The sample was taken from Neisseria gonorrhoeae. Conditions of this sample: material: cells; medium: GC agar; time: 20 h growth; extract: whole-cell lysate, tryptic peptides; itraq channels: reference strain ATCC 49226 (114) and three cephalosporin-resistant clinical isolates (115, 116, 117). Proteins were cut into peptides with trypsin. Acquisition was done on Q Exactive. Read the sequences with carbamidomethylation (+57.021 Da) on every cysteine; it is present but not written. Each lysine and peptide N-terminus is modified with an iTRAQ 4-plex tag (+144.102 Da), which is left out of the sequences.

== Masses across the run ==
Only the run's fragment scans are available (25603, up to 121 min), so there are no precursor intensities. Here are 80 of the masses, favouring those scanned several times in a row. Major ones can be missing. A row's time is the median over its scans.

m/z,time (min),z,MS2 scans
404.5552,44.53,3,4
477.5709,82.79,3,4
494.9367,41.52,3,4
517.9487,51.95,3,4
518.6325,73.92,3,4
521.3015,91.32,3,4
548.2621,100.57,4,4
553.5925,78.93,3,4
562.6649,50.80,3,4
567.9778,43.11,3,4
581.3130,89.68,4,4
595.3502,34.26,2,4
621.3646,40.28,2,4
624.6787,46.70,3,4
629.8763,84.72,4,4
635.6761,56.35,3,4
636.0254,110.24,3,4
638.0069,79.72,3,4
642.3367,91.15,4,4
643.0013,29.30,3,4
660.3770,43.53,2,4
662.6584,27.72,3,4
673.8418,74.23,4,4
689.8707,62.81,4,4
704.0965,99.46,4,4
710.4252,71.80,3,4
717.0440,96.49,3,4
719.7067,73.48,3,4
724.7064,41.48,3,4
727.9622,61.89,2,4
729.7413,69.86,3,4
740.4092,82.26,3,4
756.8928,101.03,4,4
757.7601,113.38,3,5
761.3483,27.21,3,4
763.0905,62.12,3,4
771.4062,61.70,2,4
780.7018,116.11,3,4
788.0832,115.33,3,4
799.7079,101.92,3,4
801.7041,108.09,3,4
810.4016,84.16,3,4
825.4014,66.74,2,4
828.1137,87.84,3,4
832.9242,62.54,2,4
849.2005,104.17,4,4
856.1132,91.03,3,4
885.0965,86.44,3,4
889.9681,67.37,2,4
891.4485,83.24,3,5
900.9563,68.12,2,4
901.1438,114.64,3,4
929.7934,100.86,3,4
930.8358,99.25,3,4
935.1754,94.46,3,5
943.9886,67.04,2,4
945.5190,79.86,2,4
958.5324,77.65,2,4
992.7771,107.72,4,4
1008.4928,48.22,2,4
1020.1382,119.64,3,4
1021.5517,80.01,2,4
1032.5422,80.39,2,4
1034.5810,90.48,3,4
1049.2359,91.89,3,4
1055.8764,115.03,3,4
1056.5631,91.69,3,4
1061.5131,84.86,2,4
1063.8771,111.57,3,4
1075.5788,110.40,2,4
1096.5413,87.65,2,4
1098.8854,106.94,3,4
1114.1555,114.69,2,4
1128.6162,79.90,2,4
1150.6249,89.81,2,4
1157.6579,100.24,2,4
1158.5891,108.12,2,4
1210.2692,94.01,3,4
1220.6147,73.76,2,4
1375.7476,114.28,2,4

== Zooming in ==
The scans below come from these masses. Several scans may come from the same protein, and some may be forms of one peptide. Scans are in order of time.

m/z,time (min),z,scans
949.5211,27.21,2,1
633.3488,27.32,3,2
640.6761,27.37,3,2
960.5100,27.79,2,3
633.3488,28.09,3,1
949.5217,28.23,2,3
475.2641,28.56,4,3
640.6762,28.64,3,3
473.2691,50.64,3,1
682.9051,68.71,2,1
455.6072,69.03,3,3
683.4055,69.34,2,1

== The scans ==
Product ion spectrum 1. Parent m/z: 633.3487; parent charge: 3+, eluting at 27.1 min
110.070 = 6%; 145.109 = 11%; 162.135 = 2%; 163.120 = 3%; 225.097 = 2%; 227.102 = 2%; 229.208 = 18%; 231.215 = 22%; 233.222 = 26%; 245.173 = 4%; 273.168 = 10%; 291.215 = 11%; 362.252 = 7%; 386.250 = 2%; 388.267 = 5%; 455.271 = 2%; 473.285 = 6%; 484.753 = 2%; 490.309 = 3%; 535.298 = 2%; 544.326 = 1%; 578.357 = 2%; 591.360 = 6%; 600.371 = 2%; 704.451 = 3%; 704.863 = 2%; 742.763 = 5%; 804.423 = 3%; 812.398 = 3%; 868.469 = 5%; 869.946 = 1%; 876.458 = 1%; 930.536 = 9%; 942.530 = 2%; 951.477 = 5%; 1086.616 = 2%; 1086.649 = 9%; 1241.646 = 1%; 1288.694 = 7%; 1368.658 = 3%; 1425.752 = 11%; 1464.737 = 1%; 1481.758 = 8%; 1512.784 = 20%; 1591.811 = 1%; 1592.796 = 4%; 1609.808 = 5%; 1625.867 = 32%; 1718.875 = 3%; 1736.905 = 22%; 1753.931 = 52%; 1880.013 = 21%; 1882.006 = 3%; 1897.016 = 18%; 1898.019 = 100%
Identified fragments: 110.070: immonium H, 145.109: intact tag, 245.173: a1+, 273.168: b1+, 291.215: y1+, 362.252: y2+, 386.250: b2+, 455.271: b3-H2O+, 473.285: b3+, 484.753: b7++, 490.309: y3+, 591.360: y4+, 704.451: y5+, 704.863: b11++, 804.423: b13++, 812.398: b6+, 930.536: y7+, 951.477: b7-NH3+, 1086.649: y8+, 1288.694: y10+, 1425.752: y11+, 1512.784: y12+, 1625.867: y13+, 1898.019: prec+
Leading candidate: QLSHSDRPELTQAK
Match probability: 99%

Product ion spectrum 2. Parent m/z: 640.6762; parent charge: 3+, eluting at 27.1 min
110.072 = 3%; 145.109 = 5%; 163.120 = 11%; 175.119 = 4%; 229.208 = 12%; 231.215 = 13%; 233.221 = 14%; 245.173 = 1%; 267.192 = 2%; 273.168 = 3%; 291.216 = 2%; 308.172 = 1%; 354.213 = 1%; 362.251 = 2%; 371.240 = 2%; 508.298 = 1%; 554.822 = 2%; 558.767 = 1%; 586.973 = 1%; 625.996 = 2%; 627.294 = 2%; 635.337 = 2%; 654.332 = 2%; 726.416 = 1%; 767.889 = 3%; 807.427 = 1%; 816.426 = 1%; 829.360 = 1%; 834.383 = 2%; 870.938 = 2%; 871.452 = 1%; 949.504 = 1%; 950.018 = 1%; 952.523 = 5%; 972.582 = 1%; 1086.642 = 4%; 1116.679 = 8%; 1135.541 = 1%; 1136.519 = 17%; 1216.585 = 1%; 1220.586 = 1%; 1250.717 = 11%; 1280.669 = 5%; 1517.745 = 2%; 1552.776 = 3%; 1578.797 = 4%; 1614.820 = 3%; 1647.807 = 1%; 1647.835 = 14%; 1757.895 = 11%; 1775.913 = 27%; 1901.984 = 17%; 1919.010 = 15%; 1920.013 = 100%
Identified fragments: 110.072: immonium H, 145.109: intact tag, 245.173: a1+, 273.168: b1+, 291.216: y1+, 362.251: y2+, 554.822: y8++, 767.889: y12++, 952.523: y7+, 1216.585: b9+, 1517.745: y12-NH3+, 1647.835: y13+, 1920.013: prec+
Leading candidate: QLSHSDRPELTQAK with a sodium ion in place of a proton (+21.982 Da); the site is not settled
Match probability: 40%
Competing matches: other (prob. 60%)

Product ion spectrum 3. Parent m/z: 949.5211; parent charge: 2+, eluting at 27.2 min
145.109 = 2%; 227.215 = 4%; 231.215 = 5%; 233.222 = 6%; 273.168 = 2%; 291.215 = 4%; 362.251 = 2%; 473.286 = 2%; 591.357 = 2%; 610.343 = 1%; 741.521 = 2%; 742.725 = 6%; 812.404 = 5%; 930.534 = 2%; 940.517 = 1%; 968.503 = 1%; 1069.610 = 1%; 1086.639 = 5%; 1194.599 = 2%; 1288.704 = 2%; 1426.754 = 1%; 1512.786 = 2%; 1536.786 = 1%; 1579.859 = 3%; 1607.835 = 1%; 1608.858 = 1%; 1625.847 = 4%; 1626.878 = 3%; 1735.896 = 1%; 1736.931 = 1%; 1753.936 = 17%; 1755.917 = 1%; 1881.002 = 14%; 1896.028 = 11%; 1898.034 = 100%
The same neutral mass as scan 1, in a different charge state and at about the same time. Recurring here: that scan's b6+, y1+, y2+, y4+, y7+, y8+, y10+ and y12+.
Identified fragments: 145.109: intact tag, 273.168: b1+, 291.215: y1+, 362.251: y2+, 473.286: b3+, 591.357: y4+, 610.343: b4+, 812.404: b6+, 930.534: y7+, 940.517: prec-H2O++, 968.503: b7+, 1069.610: y8-NH3+, 1086.639: y8+, 1194.599: b9+, 1288.704: y10+, 1512.786: y12+, 1536.786: b12+, 1607.835: b13+, 1608.858: y13-NH3+, 1898.034: prec+
Leading candidate: QLSHSDRPELTQAK
Match probability: 99%

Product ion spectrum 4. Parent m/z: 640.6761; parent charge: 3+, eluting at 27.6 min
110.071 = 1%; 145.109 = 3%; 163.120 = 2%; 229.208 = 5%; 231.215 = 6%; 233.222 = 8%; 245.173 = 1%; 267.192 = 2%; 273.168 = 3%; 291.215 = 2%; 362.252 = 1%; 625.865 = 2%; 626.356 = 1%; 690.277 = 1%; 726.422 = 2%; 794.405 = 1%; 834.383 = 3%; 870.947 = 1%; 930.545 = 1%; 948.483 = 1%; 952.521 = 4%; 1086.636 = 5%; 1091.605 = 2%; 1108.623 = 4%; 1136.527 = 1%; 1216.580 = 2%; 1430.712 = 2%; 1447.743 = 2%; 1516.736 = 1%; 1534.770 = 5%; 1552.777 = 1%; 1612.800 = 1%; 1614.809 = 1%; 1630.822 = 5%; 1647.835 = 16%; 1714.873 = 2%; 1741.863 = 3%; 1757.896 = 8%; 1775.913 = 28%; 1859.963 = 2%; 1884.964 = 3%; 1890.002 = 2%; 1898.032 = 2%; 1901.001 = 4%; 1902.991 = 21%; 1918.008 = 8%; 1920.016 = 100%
Relative to scan 3, the neutral mass is about 21.98 Da heavier. The peaks in common include scan 3's b1+, y1+, y2+, y7+ and y8+. Moved by the same mass: scan 3's b6+ to 834.383, b9+ to 1216.580, y12+ to 1534.770.
Identified fragments: 110.071: immonium H, 145.109: intact tag, 245.173: a1+, 273.168: b1+, 291.215: y1+, 362.252: y2+, 834.383: b6+, 930.545: y7+, 1086.636: y8+, 1216.580: b9+, 1430.712: b11+, 1447.743: y11+, 1534.770: y12+, 1630.822: y13-NH3+, 1920.016: prec+
Leading candidate: QLSHSDRPELTQAK with a sodium ion in place of a proton (+21.982 Da); the site is not settled
Match probability: 75%
Competing matches: other (prob. 25%)

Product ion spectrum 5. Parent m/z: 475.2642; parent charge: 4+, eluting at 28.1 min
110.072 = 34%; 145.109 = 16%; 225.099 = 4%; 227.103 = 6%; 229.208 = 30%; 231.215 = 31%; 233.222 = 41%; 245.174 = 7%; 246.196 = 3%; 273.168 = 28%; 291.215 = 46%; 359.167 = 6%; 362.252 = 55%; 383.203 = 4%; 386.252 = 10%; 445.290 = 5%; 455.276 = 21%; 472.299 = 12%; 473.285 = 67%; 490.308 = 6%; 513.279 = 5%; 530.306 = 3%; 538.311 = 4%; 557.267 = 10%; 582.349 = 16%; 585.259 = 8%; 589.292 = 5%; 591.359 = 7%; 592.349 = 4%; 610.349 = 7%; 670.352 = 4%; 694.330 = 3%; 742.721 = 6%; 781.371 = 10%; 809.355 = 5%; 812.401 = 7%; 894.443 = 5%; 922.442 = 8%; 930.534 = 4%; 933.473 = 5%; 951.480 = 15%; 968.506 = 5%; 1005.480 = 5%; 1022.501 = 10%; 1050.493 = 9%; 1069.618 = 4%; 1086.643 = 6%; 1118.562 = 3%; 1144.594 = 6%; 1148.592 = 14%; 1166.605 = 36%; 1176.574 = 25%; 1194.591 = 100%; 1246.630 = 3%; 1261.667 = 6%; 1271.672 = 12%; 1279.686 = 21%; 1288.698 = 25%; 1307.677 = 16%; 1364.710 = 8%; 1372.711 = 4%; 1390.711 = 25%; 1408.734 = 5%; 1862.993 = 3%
The same neutral mass as scan 3, in a different charge state. The peaks in common include that scan's b7+, b9+, y1+, y2+, y4+, y7+, y8+ and y10+.
Identified fragments: 110.072: immonium H, 145.109: intact tag, 225.099: internal SH, 227.103: internal PE, 245.174: a1+, 273.168: b1+, 291.215: y1+, 359.167: internal SDR, 362.252: y2+, 383.203: internal RPE, 386.252: b2+, 445.290: a3+, 455.276: b3-H2O+, 472.299: y3-H2O+, 473.285: b3+, 490.308: y3+, 582.349: a4+, 589.292: b9-NH3++, 591.359: y4+, 610.349: b4+, 812.401: b6+, 930.534: y7+, 951.480: b7-NH3+, 968.506: b7+, 1069.618: y8-NH3+, 1086.643: y8+, 1166.605: a9+, 1176.574: b9-H2O+, 1194.591: b9+, 1271.672: y10-NH3+, 1279.686: a10+, 1288.698: y10+, 1307.677: b10+, 1390.711: b11-H2O+, 1408.734: b11+
Leading candidate: QLSHSDRPELTQAK
Match probability: 99%

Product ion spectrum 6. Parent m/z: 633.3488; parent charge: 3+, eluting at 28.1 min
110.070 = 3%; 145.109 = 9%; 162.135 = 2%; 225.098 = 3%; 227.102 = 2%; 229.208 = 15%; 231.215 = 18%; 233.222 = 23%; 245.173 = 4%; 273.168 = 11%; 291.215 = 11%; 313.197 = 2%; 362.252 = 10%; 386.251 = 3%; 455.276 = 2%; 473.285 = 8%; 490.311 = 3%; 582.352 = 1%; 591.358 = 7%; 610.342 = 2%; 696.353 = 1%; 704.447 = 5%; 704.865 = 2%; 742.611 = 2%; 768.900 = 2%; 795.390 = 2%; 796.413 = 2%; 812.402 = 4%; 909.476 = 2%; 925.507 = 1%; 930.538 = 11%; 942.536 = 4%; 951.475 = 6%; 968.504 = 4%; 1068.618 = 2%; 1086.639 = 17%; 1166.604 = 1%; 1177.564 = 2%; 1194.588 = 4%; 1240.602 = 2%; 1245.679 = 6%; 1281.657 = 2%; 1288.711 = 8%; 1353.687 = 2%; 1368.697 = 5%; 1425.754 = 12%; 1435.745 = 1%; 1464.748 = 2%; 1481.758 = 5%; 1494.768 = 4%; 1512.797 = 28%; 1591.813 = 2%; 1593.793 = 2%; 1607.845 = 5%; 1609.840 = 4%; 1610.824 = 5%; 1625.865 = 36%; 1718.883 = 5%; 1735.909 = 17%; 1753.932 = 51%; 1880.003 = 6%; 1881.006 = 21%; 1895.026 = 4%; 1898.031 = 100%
The same precursor as scan 1. Shared peaks include scan 1's y3+, y4+, y5+, y7+, y8+, y11+, y12+ and y13+.
Identified fragments: 110.070: immonium H, 145.109: intact tag, 245.173: a1+, 273.168: b1+, 291.215: y1+, 362.252: y2+, 386.251: b2+, 455.276: b3-H2O+, 473.285: b3+, 490.311: y3+, 582.352: a4+, 591.358: y4+, 610.342: b4+, 696.353: b11-NH3++, 704.447: y5+, 704.865: b11++, 768.900: b12++, 812.402: b6+, 930.538: y7+, 951.475: b7-NH3+, 968.504: b7+, 1068.618: y8-H2O+, 1086.639: y8+, 1166.604: a9+, 1177.564: b9-NH3+, 1194.588: b9+, 1425.754: y11+, 1494.768: y12-H2O+, 1512.797: y12+, 1625.865: y13+, 1898.031: prec+
Leading candidate: QLSHSDRPELTQAK
Match probability: 99%

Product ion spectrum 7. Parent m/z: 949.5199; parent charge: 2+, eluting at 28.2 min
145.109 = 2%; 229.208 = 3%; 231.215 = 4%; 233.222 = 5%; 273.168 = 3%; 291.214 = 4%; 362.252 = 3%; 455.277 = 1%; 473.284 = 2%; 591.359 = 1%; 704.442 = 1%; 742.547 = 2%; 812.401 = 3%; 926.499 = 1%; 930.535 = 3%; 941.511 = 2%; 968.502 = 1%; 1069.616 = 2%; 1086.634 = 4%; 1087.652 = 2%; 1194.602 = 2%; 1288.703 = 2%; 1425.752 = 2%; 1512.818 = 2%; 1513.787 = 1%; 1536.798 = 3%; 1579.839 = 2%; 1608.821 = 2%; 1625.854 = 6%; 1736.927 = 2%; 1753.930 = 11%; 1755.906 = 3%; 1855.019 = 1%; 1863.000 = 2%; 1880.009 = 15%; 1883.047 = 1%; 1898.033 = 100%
Same neutral mass as scan 6, at another charge and at about the same time. The peaks in common include that scan's y1+, y2+, y4+, y5+, y7+, y8+, y11+ and y13+.
Identified fragments: 145.109: intact tag, 273.168: b1+, 291.214: y1+, 362.252: y2+, 455.277: b3-H2O+, 473.284: b3+, 591.359: y4+, 704.442: y5+, 812.401: b6+, 930.535: y7+, 968.502: b7+, 1069.616: y8-NH3+, 1086.634: y8+, 1194.602: b9+, 1288.703: y10+, 1425.752: y11+, 1536.798: b12+, 1625.854: y13+, 1898.033: prec+
Leading candidate: QLSHSDRPELTQAK
Match probability: 99%

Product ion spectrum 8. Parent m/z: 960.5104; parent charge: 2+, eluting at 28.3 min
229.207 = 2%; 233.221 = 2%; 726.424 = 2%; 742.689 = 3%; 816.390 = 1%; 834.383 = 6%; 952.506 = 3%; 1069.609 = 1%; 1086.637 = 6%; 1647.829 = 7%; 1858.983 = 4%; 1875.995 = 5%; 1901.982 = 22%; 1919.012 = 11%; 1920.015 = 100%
Identified fragments: 952.506: y7+, 1647.829: y13+, 1920.015: prec+
Leading candidate: QLSHSDRPELTQAK + a sodium ion in place of a proton (+21.982 Da) (site open)
Match probability: 40%
Competing matches: other (prob. 60%)

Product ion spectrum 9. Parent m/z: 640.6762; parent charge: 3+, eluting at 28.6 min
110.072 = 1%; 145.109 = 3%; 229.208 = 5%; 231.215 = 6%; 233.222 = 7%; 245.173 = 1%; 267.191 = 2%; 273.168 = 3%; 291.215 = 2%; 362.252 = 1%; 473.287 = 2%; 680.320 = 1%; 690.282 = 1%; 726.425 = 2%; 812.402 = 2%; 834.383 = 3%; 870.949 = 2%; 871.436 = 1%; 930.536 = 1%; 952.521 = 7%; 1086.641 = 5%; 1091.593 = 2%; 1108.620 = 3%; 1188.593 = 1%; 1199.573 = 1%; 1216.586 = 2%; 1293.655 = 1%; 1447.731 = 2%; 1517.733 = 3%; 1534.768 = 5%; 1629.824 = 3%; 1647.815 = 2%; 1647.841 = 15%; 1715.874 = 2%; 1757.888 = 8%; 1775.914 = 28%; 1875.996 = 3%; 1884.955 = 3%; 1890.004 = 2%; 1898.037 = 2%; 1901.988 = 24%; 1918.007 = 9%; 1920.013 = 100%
Against scan 5, this peptide measures about 21.98 Da heavier. Recurring here: scan 5's b1+, b3+, y1+, y2+, y7+ and y8+. Moved by the same mass: scan 5's b6+ to 834.383, b9+ to 1216.586.
Identified fragments: 110.072: immonium H, 145.109: intact tag, 245.173: a1+, 273.168: b1+, 291.215: y1+, 362.252: y2+, 473.287: b3+, 834.383: b6+, 930.536: y7+, 1086.641: y8+, 1216.586: b9+, 1293.655: y10-NH3+, 1447.731: y11+, 1517.733: y12-NH3+, 1534.768: y12+, 1629.824: b13+, 1647.841: y13+, 1920.013: prec+
Leading candidate: QLSHSDRPELTQAK, carrying a sodium ion in place of a proton (+21.982 Da) at an undetermined site
Match probability: 90%

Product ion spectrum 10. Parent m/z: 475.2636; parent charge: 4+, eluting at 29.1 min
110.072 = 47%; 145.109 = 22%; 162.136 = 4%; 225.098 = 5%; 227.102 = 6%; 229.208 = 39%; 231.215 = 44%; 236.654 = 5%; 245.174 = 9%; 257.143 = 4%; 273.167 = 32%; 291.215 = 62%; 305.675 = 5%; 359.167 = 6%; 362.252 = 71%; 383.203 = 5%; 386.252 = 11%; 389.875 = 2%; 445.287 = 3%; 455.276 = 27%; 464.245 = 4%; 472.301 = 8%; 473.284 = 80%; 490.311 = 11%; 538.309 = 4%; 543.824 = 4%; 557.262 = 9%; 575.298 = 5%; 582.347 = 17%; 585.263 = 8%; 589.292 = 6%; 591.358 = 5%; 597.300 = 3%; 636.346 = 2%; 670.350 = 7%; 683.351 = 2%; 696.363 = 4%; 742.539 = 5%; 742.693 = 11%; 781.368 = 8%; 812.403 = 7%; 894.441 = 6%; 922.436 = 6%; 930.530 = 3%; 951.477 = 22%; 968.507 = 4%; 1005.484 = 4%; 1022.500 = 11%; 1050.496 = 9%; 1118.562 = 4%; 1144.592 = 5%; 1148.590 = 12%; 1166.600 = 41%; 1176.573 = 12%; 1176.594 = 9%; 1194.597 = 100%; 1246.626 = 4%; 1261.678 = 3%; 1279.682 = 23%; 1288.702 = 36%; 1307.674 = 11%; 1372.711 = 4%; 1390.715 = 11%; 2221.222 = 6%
Same neutral mass as scan 7, in a different charge state. The peaks in common include that scan's b6+, b7+, b9+, y1+, y2+, y4+, y7+ and y10+.
Identified fragments: 110.072: immonium H, 145.109: intact tag, 225.098: internal SH, 227.102: internal PE, 245.174: a1+, 273.167: b1+, 291.215: y1+, 305.675: b4++, 359.167: internal SDR, 362.252: y2+, 383.203: internal RPE, 386.252: b2+, 445.287: a3+, 455.276: b3-H2O+, 472.301: y3-H2O+, 473.284: b3+, 490.311: y3+, 543.824: y8++, 589.292: b9-NH3++, 591.358: y4+, 636.346: y10-NH3++, 696.363: b11-NH3++, 812.403: b6+, 930.530: y7+, 951.477: b7-NH3+, 968.507: b7+, 1166.600: a9+, 1176.594: b9-H2O+, 1194.597: b9+, 1279.682: a10+, 1288.702: y10+, 1307.674: b10+, 1390.715: b11-H2O+
Leading candidate: QLSHSDRPELTQAK
Match probability: 99%

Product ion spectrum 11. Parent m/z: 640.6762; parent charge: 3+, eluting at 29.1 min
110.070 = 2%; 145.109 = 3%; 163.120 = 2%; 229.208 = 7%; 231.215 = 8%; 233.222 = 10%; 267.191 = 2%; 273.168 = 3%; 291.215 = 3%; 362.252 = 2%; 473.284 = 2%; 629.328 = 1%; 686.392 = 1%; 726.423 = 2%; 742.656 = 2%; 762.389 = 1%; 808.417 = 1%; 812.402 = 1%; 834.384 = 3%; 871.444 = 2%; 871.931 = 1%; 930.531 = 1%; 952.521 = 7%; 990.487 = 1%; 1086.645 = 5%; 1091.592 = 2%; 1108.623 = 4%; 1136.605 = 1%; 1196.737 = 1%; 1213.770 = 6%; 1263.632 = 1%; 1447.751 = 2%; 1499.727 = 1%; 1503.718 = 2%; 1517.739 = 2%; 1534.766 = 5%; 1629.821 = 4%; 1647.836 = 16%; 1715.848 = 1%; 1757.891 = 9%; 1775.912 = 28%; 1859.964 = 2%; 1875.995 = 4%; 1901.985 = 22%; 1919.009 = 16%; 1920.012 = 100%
The same precursor as scan 9. A modification may sit on another residue here, which would move the fragments between the two sites. Recurring here: that scan's b1+, b3+, b13+, y1+, y2+, y11+ and y12+.
Identified fragments: 110.070: immonium H, 145.109: intact tag, 273.168: b1+, 291.215: y1+, 362.252: y2+, 473.284: b3+, 812.402: b6+, 952.521: y7+, 1091.592: y8-NH3+, 1108.623: y8+, 1447.751: y11+, 1517.739: y12-NH3+, 1534.766: y12+, 1629.821: b13+, 1920.012: prec+
Leading candidate: QLSHSDRPELTQAK, carrying a sodium ion in place of a proton (+21.982 Da) at an undetermined site
Match probability: 75%
Competing matches: other (prob. 25%)

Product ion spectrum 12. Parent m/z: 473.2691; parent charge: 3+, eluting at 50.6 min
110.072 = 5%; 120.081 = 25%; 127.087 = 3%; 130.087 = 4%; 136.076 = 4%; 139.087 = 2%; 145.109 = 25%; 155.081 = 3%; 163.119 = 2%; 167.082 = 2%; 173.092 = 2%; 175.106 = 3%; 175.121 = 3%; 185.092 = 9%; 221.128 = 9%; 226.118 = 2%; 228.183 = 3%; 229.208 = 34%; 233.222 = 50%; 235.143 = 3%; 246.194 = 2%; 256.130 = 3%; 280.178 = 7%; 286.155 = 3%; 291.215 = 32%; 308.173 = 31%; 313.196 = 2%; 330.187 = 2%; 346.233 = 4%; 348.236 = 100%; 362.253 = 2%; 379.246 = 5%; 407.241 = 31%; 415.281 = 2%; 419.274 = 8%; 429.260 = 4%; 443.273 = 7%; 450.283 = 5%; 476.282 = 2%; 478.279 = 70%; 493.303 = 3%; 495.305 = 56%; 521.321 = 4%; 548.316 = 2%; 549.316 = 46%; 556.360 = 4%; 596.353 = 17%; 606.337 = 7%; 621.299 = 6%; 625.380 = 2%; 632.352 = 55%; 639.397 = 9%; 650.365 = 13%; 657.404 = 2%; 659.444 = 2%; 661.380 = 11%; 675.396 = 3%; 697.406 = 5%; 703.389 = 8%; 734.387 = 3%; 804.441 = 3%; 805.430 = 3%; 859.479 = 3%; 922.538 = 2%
Identified fragments: 120.081: immonium F, 136.076: immonium Y, 145.109: intact tag, 155.081: internal AT-H2O, 173.092: internal AT, 280.178: a1+, 291.215: y1+, 308.173: b1+, 348.236: y2+, 379.246: a2+, 407.241: b2+, 450.283: a3+, 478.279: b3+, 495.305: y3+, 521.321: a4+, 549.316: b4+, 596.353: y4+, 632.352: b5-H2O+, 650.365: b5+, 697.406: y5+, 703.389: b6-H2O+, 804.441: b7-H2O+
Leading candidate: YVAATATTFGK
Match probability: 99%

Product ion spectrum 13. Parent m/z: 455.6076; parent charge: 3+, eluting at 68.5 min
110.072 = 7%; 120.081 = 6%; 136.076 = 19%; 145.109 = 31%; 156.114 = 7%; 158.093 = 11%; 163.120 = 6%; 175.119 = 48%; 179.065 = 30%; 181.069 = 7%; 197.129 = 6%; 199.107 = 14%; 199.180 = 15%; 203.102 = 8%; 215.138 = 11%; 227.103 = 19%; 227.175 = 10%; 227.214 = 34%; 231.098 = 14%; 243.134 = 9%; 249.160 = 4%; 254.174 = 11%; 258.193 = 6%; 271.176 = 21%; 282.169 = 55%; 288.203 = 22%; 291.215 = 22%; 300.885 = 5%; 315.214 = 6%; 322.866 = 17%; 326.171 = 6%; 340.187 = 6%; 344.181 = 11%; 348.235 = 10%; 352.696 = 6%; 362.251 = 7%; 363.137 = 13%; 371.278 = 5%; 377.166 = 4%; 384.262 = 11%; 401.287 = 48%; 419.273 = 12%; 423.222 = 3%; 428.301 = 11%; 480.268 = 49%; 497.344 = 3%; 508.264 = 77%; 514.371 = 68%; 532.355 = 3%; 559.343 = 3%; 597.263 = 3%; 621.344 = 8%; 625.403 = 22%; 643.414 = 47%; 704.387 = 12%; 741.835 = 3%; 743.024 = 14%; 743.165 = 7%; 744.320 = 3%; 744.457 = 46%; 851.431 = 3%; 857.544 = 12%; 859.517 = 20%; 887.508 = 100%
Identified fragments: 110.072: immonium H, 145.109: intact tag, 158.093: y1-NH3+, 175.119: y1+, 197.129: internal LT-H2O, 199.107: internal PE-CO, 199.180: internal LL-CO, 203.102: internal TE-CO, 215.138: internal LT, 227.103: internal PE, 227.175: internal LL, 231.098: internal TE, 243.134: internal EL, 254.174: a1+, 271.176: y2-NH3+, 282.169: b1+, 288.203: y2+, 326.171: internal ELT-H2O, 340.187: internal PEL, 344.181: internal ELT, 352.696: b5-H2O++, 384.262: y3-NH3+, 401.287: y3+, 480.268: a3+, 497.344: y4-NH3+, 508.264: b3+, 514.371: y4+, 621.344: b4+, 625.403: y5-H2O+, 643.414: y5+, 704.387: b5-H2O+, 744.457: y6+, 851.431: b6+, 857.544: y7+
Leading candidate: HPELTELLLR
Match probability: 99%

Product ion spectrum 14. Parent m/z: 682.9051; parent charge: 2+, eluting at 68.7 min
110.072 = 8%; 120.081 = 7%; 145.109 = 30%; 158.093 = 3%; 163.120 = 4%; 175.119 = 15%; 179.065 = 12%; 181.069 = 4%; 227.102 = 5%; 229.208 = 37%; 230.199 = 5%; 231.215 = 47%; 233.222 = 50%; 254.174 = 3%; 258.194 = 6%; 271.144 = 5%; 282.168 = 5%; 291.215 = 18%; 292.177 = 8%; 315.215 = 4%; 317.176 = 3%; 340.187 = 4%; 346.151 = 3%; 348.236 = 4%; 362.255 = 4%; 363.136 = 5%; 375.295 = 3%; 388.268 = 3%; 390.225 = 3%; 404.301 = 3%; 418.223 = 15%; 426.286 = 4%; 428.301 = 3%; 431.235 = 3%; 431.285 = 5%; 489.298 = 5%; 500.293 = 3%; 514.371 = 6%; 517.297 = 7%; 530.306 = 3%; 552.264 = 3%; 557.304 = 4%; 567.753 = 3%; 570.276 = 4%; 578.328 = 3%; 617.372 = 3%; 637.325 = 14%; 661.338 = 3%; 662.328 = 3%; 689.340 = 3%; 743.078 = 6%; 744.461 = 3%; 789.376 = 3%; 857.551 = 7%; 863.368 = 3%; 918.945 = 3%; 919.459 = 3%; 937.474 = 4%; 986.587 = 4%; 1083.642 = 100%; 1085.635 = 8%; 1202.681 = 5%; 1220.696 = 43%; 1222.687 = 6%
Same neutral mass as scan 13, at another charge and at about the same time. The peaks in common include scan 13's b1+, y1+, y4+, y6+ and y7+.
Identified fragments: 110.072: immonium H, 145.109: intact tag, 158.093: y1-NH3+, 175.119: y1+, 254.174: a1+, 282.168: b1+, 340.187: internal PEL, 514.371: y4+, 530.306: b8-H2O++, 570.276: internal PELTE, 744.461: y6+, 857.551: y7+, 986.587: y8+, 1083.642: y9+
Leading candidate: HPELTELLLR
Match probability: 99%

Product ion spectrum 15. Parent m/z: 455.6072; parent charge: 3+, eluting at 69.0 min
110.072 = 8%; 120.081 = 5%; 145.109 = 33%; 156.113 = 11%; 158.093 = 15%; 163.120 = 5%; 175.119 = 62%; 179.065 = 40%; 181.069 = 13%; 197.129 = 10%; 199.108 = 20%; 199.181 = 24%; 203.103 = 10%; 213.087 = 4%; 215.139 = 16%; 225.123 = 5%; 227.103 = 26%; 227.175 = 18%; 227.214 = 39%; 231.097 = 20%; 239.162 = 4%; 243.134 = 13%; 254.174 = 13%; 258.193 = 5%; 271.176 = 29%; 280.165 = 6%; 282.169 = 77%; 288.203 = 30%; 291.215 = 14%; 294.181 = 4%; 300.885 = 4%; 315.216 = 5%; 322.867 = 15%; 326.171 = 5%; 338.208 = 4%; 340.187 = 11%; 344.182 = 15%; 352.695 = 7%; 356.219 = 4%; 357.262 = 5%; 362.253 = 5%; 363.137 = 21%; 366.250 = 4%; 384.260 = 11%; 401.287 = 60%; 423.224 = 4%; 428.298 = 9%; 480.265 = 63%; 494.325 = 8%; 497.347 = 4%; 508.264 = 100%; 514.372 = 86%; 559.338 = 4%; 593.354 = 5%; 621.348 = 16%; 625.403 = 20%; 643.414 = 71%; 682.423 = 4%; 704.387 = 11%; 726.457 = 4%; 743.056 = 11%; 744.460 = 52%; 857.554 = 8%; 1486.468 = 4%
The same precursor as scan 13. Shared peaks include scan 13's b4+, y1+, y2+, y3+, y4+, y5+, y6+ and y7+.
Identified fragments: 110.072: immonium H, 145.109: intact tag, 158.093: y1-NH3+, 175.119: y1+, 197.129: internal LT-H2O, 199.108: internal PE-CO, 199.181: internal LL-CO, 203.103: internal TE-CO, 213.087: internal TE-H2O, 215.139: internal LT, 225.123: internal EL-H2O, 227.103: internal PE, 227.175: internal LL, 231.097: internal TE, 243.134: internal EL, 254.174: a1+, 271.176: y2-NH3+, 282.169: b1+, 288.203: y2+, 326.171: internal ELT-H2O, 338.208: internal ELL-H2O, 340.187: internal PEL, 344.182: internal ELT, 352.695: b5-H2O++, 356.219: internal ELL, 384.260: y3-NH3+, 401.287: y3+, 480.265: a3+, 497.347: y4-NH3+, 508.264: b3+, 514.372: y4+, 593.354: a4+, 621.348: b4+, 625.403: y5-H2O+, 643.414: y5+, 704.387: b5-H2O+, 726.457: y6-H2O+, 744.460: y6+, 857.554: y7+
Leading candidate: HPELTELLLR
Match probability: 99%

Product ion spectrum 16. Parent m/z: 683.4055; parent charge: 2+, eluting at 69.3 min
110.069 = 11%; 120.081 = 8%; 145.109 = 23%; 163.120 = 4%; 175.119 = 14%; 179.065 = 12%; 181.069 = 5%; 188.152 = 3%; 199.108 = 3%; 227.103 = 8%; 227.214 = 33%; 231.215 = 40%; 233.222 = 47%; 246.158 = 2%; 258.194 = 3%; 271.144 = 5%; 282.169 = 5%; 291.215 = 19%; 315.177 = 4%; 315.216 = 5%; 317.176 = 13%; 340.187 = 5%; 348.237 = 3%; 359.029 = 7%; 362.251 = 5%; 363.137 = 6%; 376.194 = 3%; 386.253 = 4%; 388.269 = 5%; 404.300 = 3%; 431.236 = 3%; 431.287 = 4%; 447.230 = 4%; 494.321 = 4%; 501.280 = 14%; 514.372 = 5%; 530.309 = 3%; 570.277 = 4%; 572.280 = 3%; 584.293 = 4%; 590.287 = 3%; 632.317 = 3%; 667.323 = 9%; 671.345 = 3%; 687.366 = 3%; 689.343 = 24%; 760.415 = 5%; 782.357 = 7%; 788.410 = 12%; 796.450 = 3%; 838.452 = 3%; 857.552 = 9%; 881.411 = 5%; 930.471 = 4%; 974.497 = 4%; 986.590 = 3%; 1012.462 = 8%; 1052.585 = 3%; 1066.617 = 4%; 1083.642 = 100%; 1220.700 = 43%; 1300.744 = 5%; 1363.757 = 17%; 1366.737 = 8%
Identified fragments: 145.109: intact tag, 175.119: y1+, 282.169: b1+, 340.187: internal PEL, 514.372: y4+, 570.277: internal PELTE, 857.552: y7+, 986.590: y8+, 1066.617: y9-NH3+, 1083.642: y9+
Leading candidate: HPELTELLLR isolated at M+1
Match probability: 99%

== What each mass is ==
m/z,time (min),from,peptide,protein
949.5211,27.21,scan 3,QLSHSDRPELTQAK,etfA
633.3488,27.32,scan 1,QLSHSDRPELTQAK,etfA
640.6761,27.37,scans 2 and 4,"QLSHSDRPELTQAK plus a sodium ion in place of a proton (+21.982 Da), site not determined (uncertain)","etfA, if the peptide is right"
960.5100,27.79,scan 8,"QLSHSDRPELTQAK plus a sodium ion in place of a proton (+21.982 Da), site not determined (only a guess)","etfA, if the peptide is right"
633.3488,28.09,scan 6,QLSHSDRPELTQAK,etfA
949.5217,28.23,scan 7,QLSHSDRPELTQAK,etfA
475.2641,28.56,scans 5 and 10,QLSHSDRPELTQAK,etfA
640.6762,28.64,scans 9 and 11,"QLSHSDRPELTQAK and a sodium ion in place of a proton (+21.982 Da), position not fixed by the fragments",etfA
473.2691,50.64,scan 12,YVAATATTFGK,etfA
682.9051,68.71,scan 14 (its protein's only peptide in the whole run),HPELTELLLR,lpxH (rests on one peptide)
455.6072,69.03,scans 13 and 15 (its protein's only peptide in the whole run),HPELTELLLR,lpxH (rests on one peptide)
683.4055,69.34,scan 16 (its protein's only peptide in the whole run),HPELTELLLR isolated at M+1,lpxH (rests on one peptide)

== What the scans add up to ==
- Scans 1, 3, 5, 6, 7, 9, 10 and 12: 2 peptides of EtfA protein (etfA, A0AB74EAS9). These scans cover residues 85-95 and 181-194 of its 311 residues. Scans 2, 4, 8 and 11 may belong here too.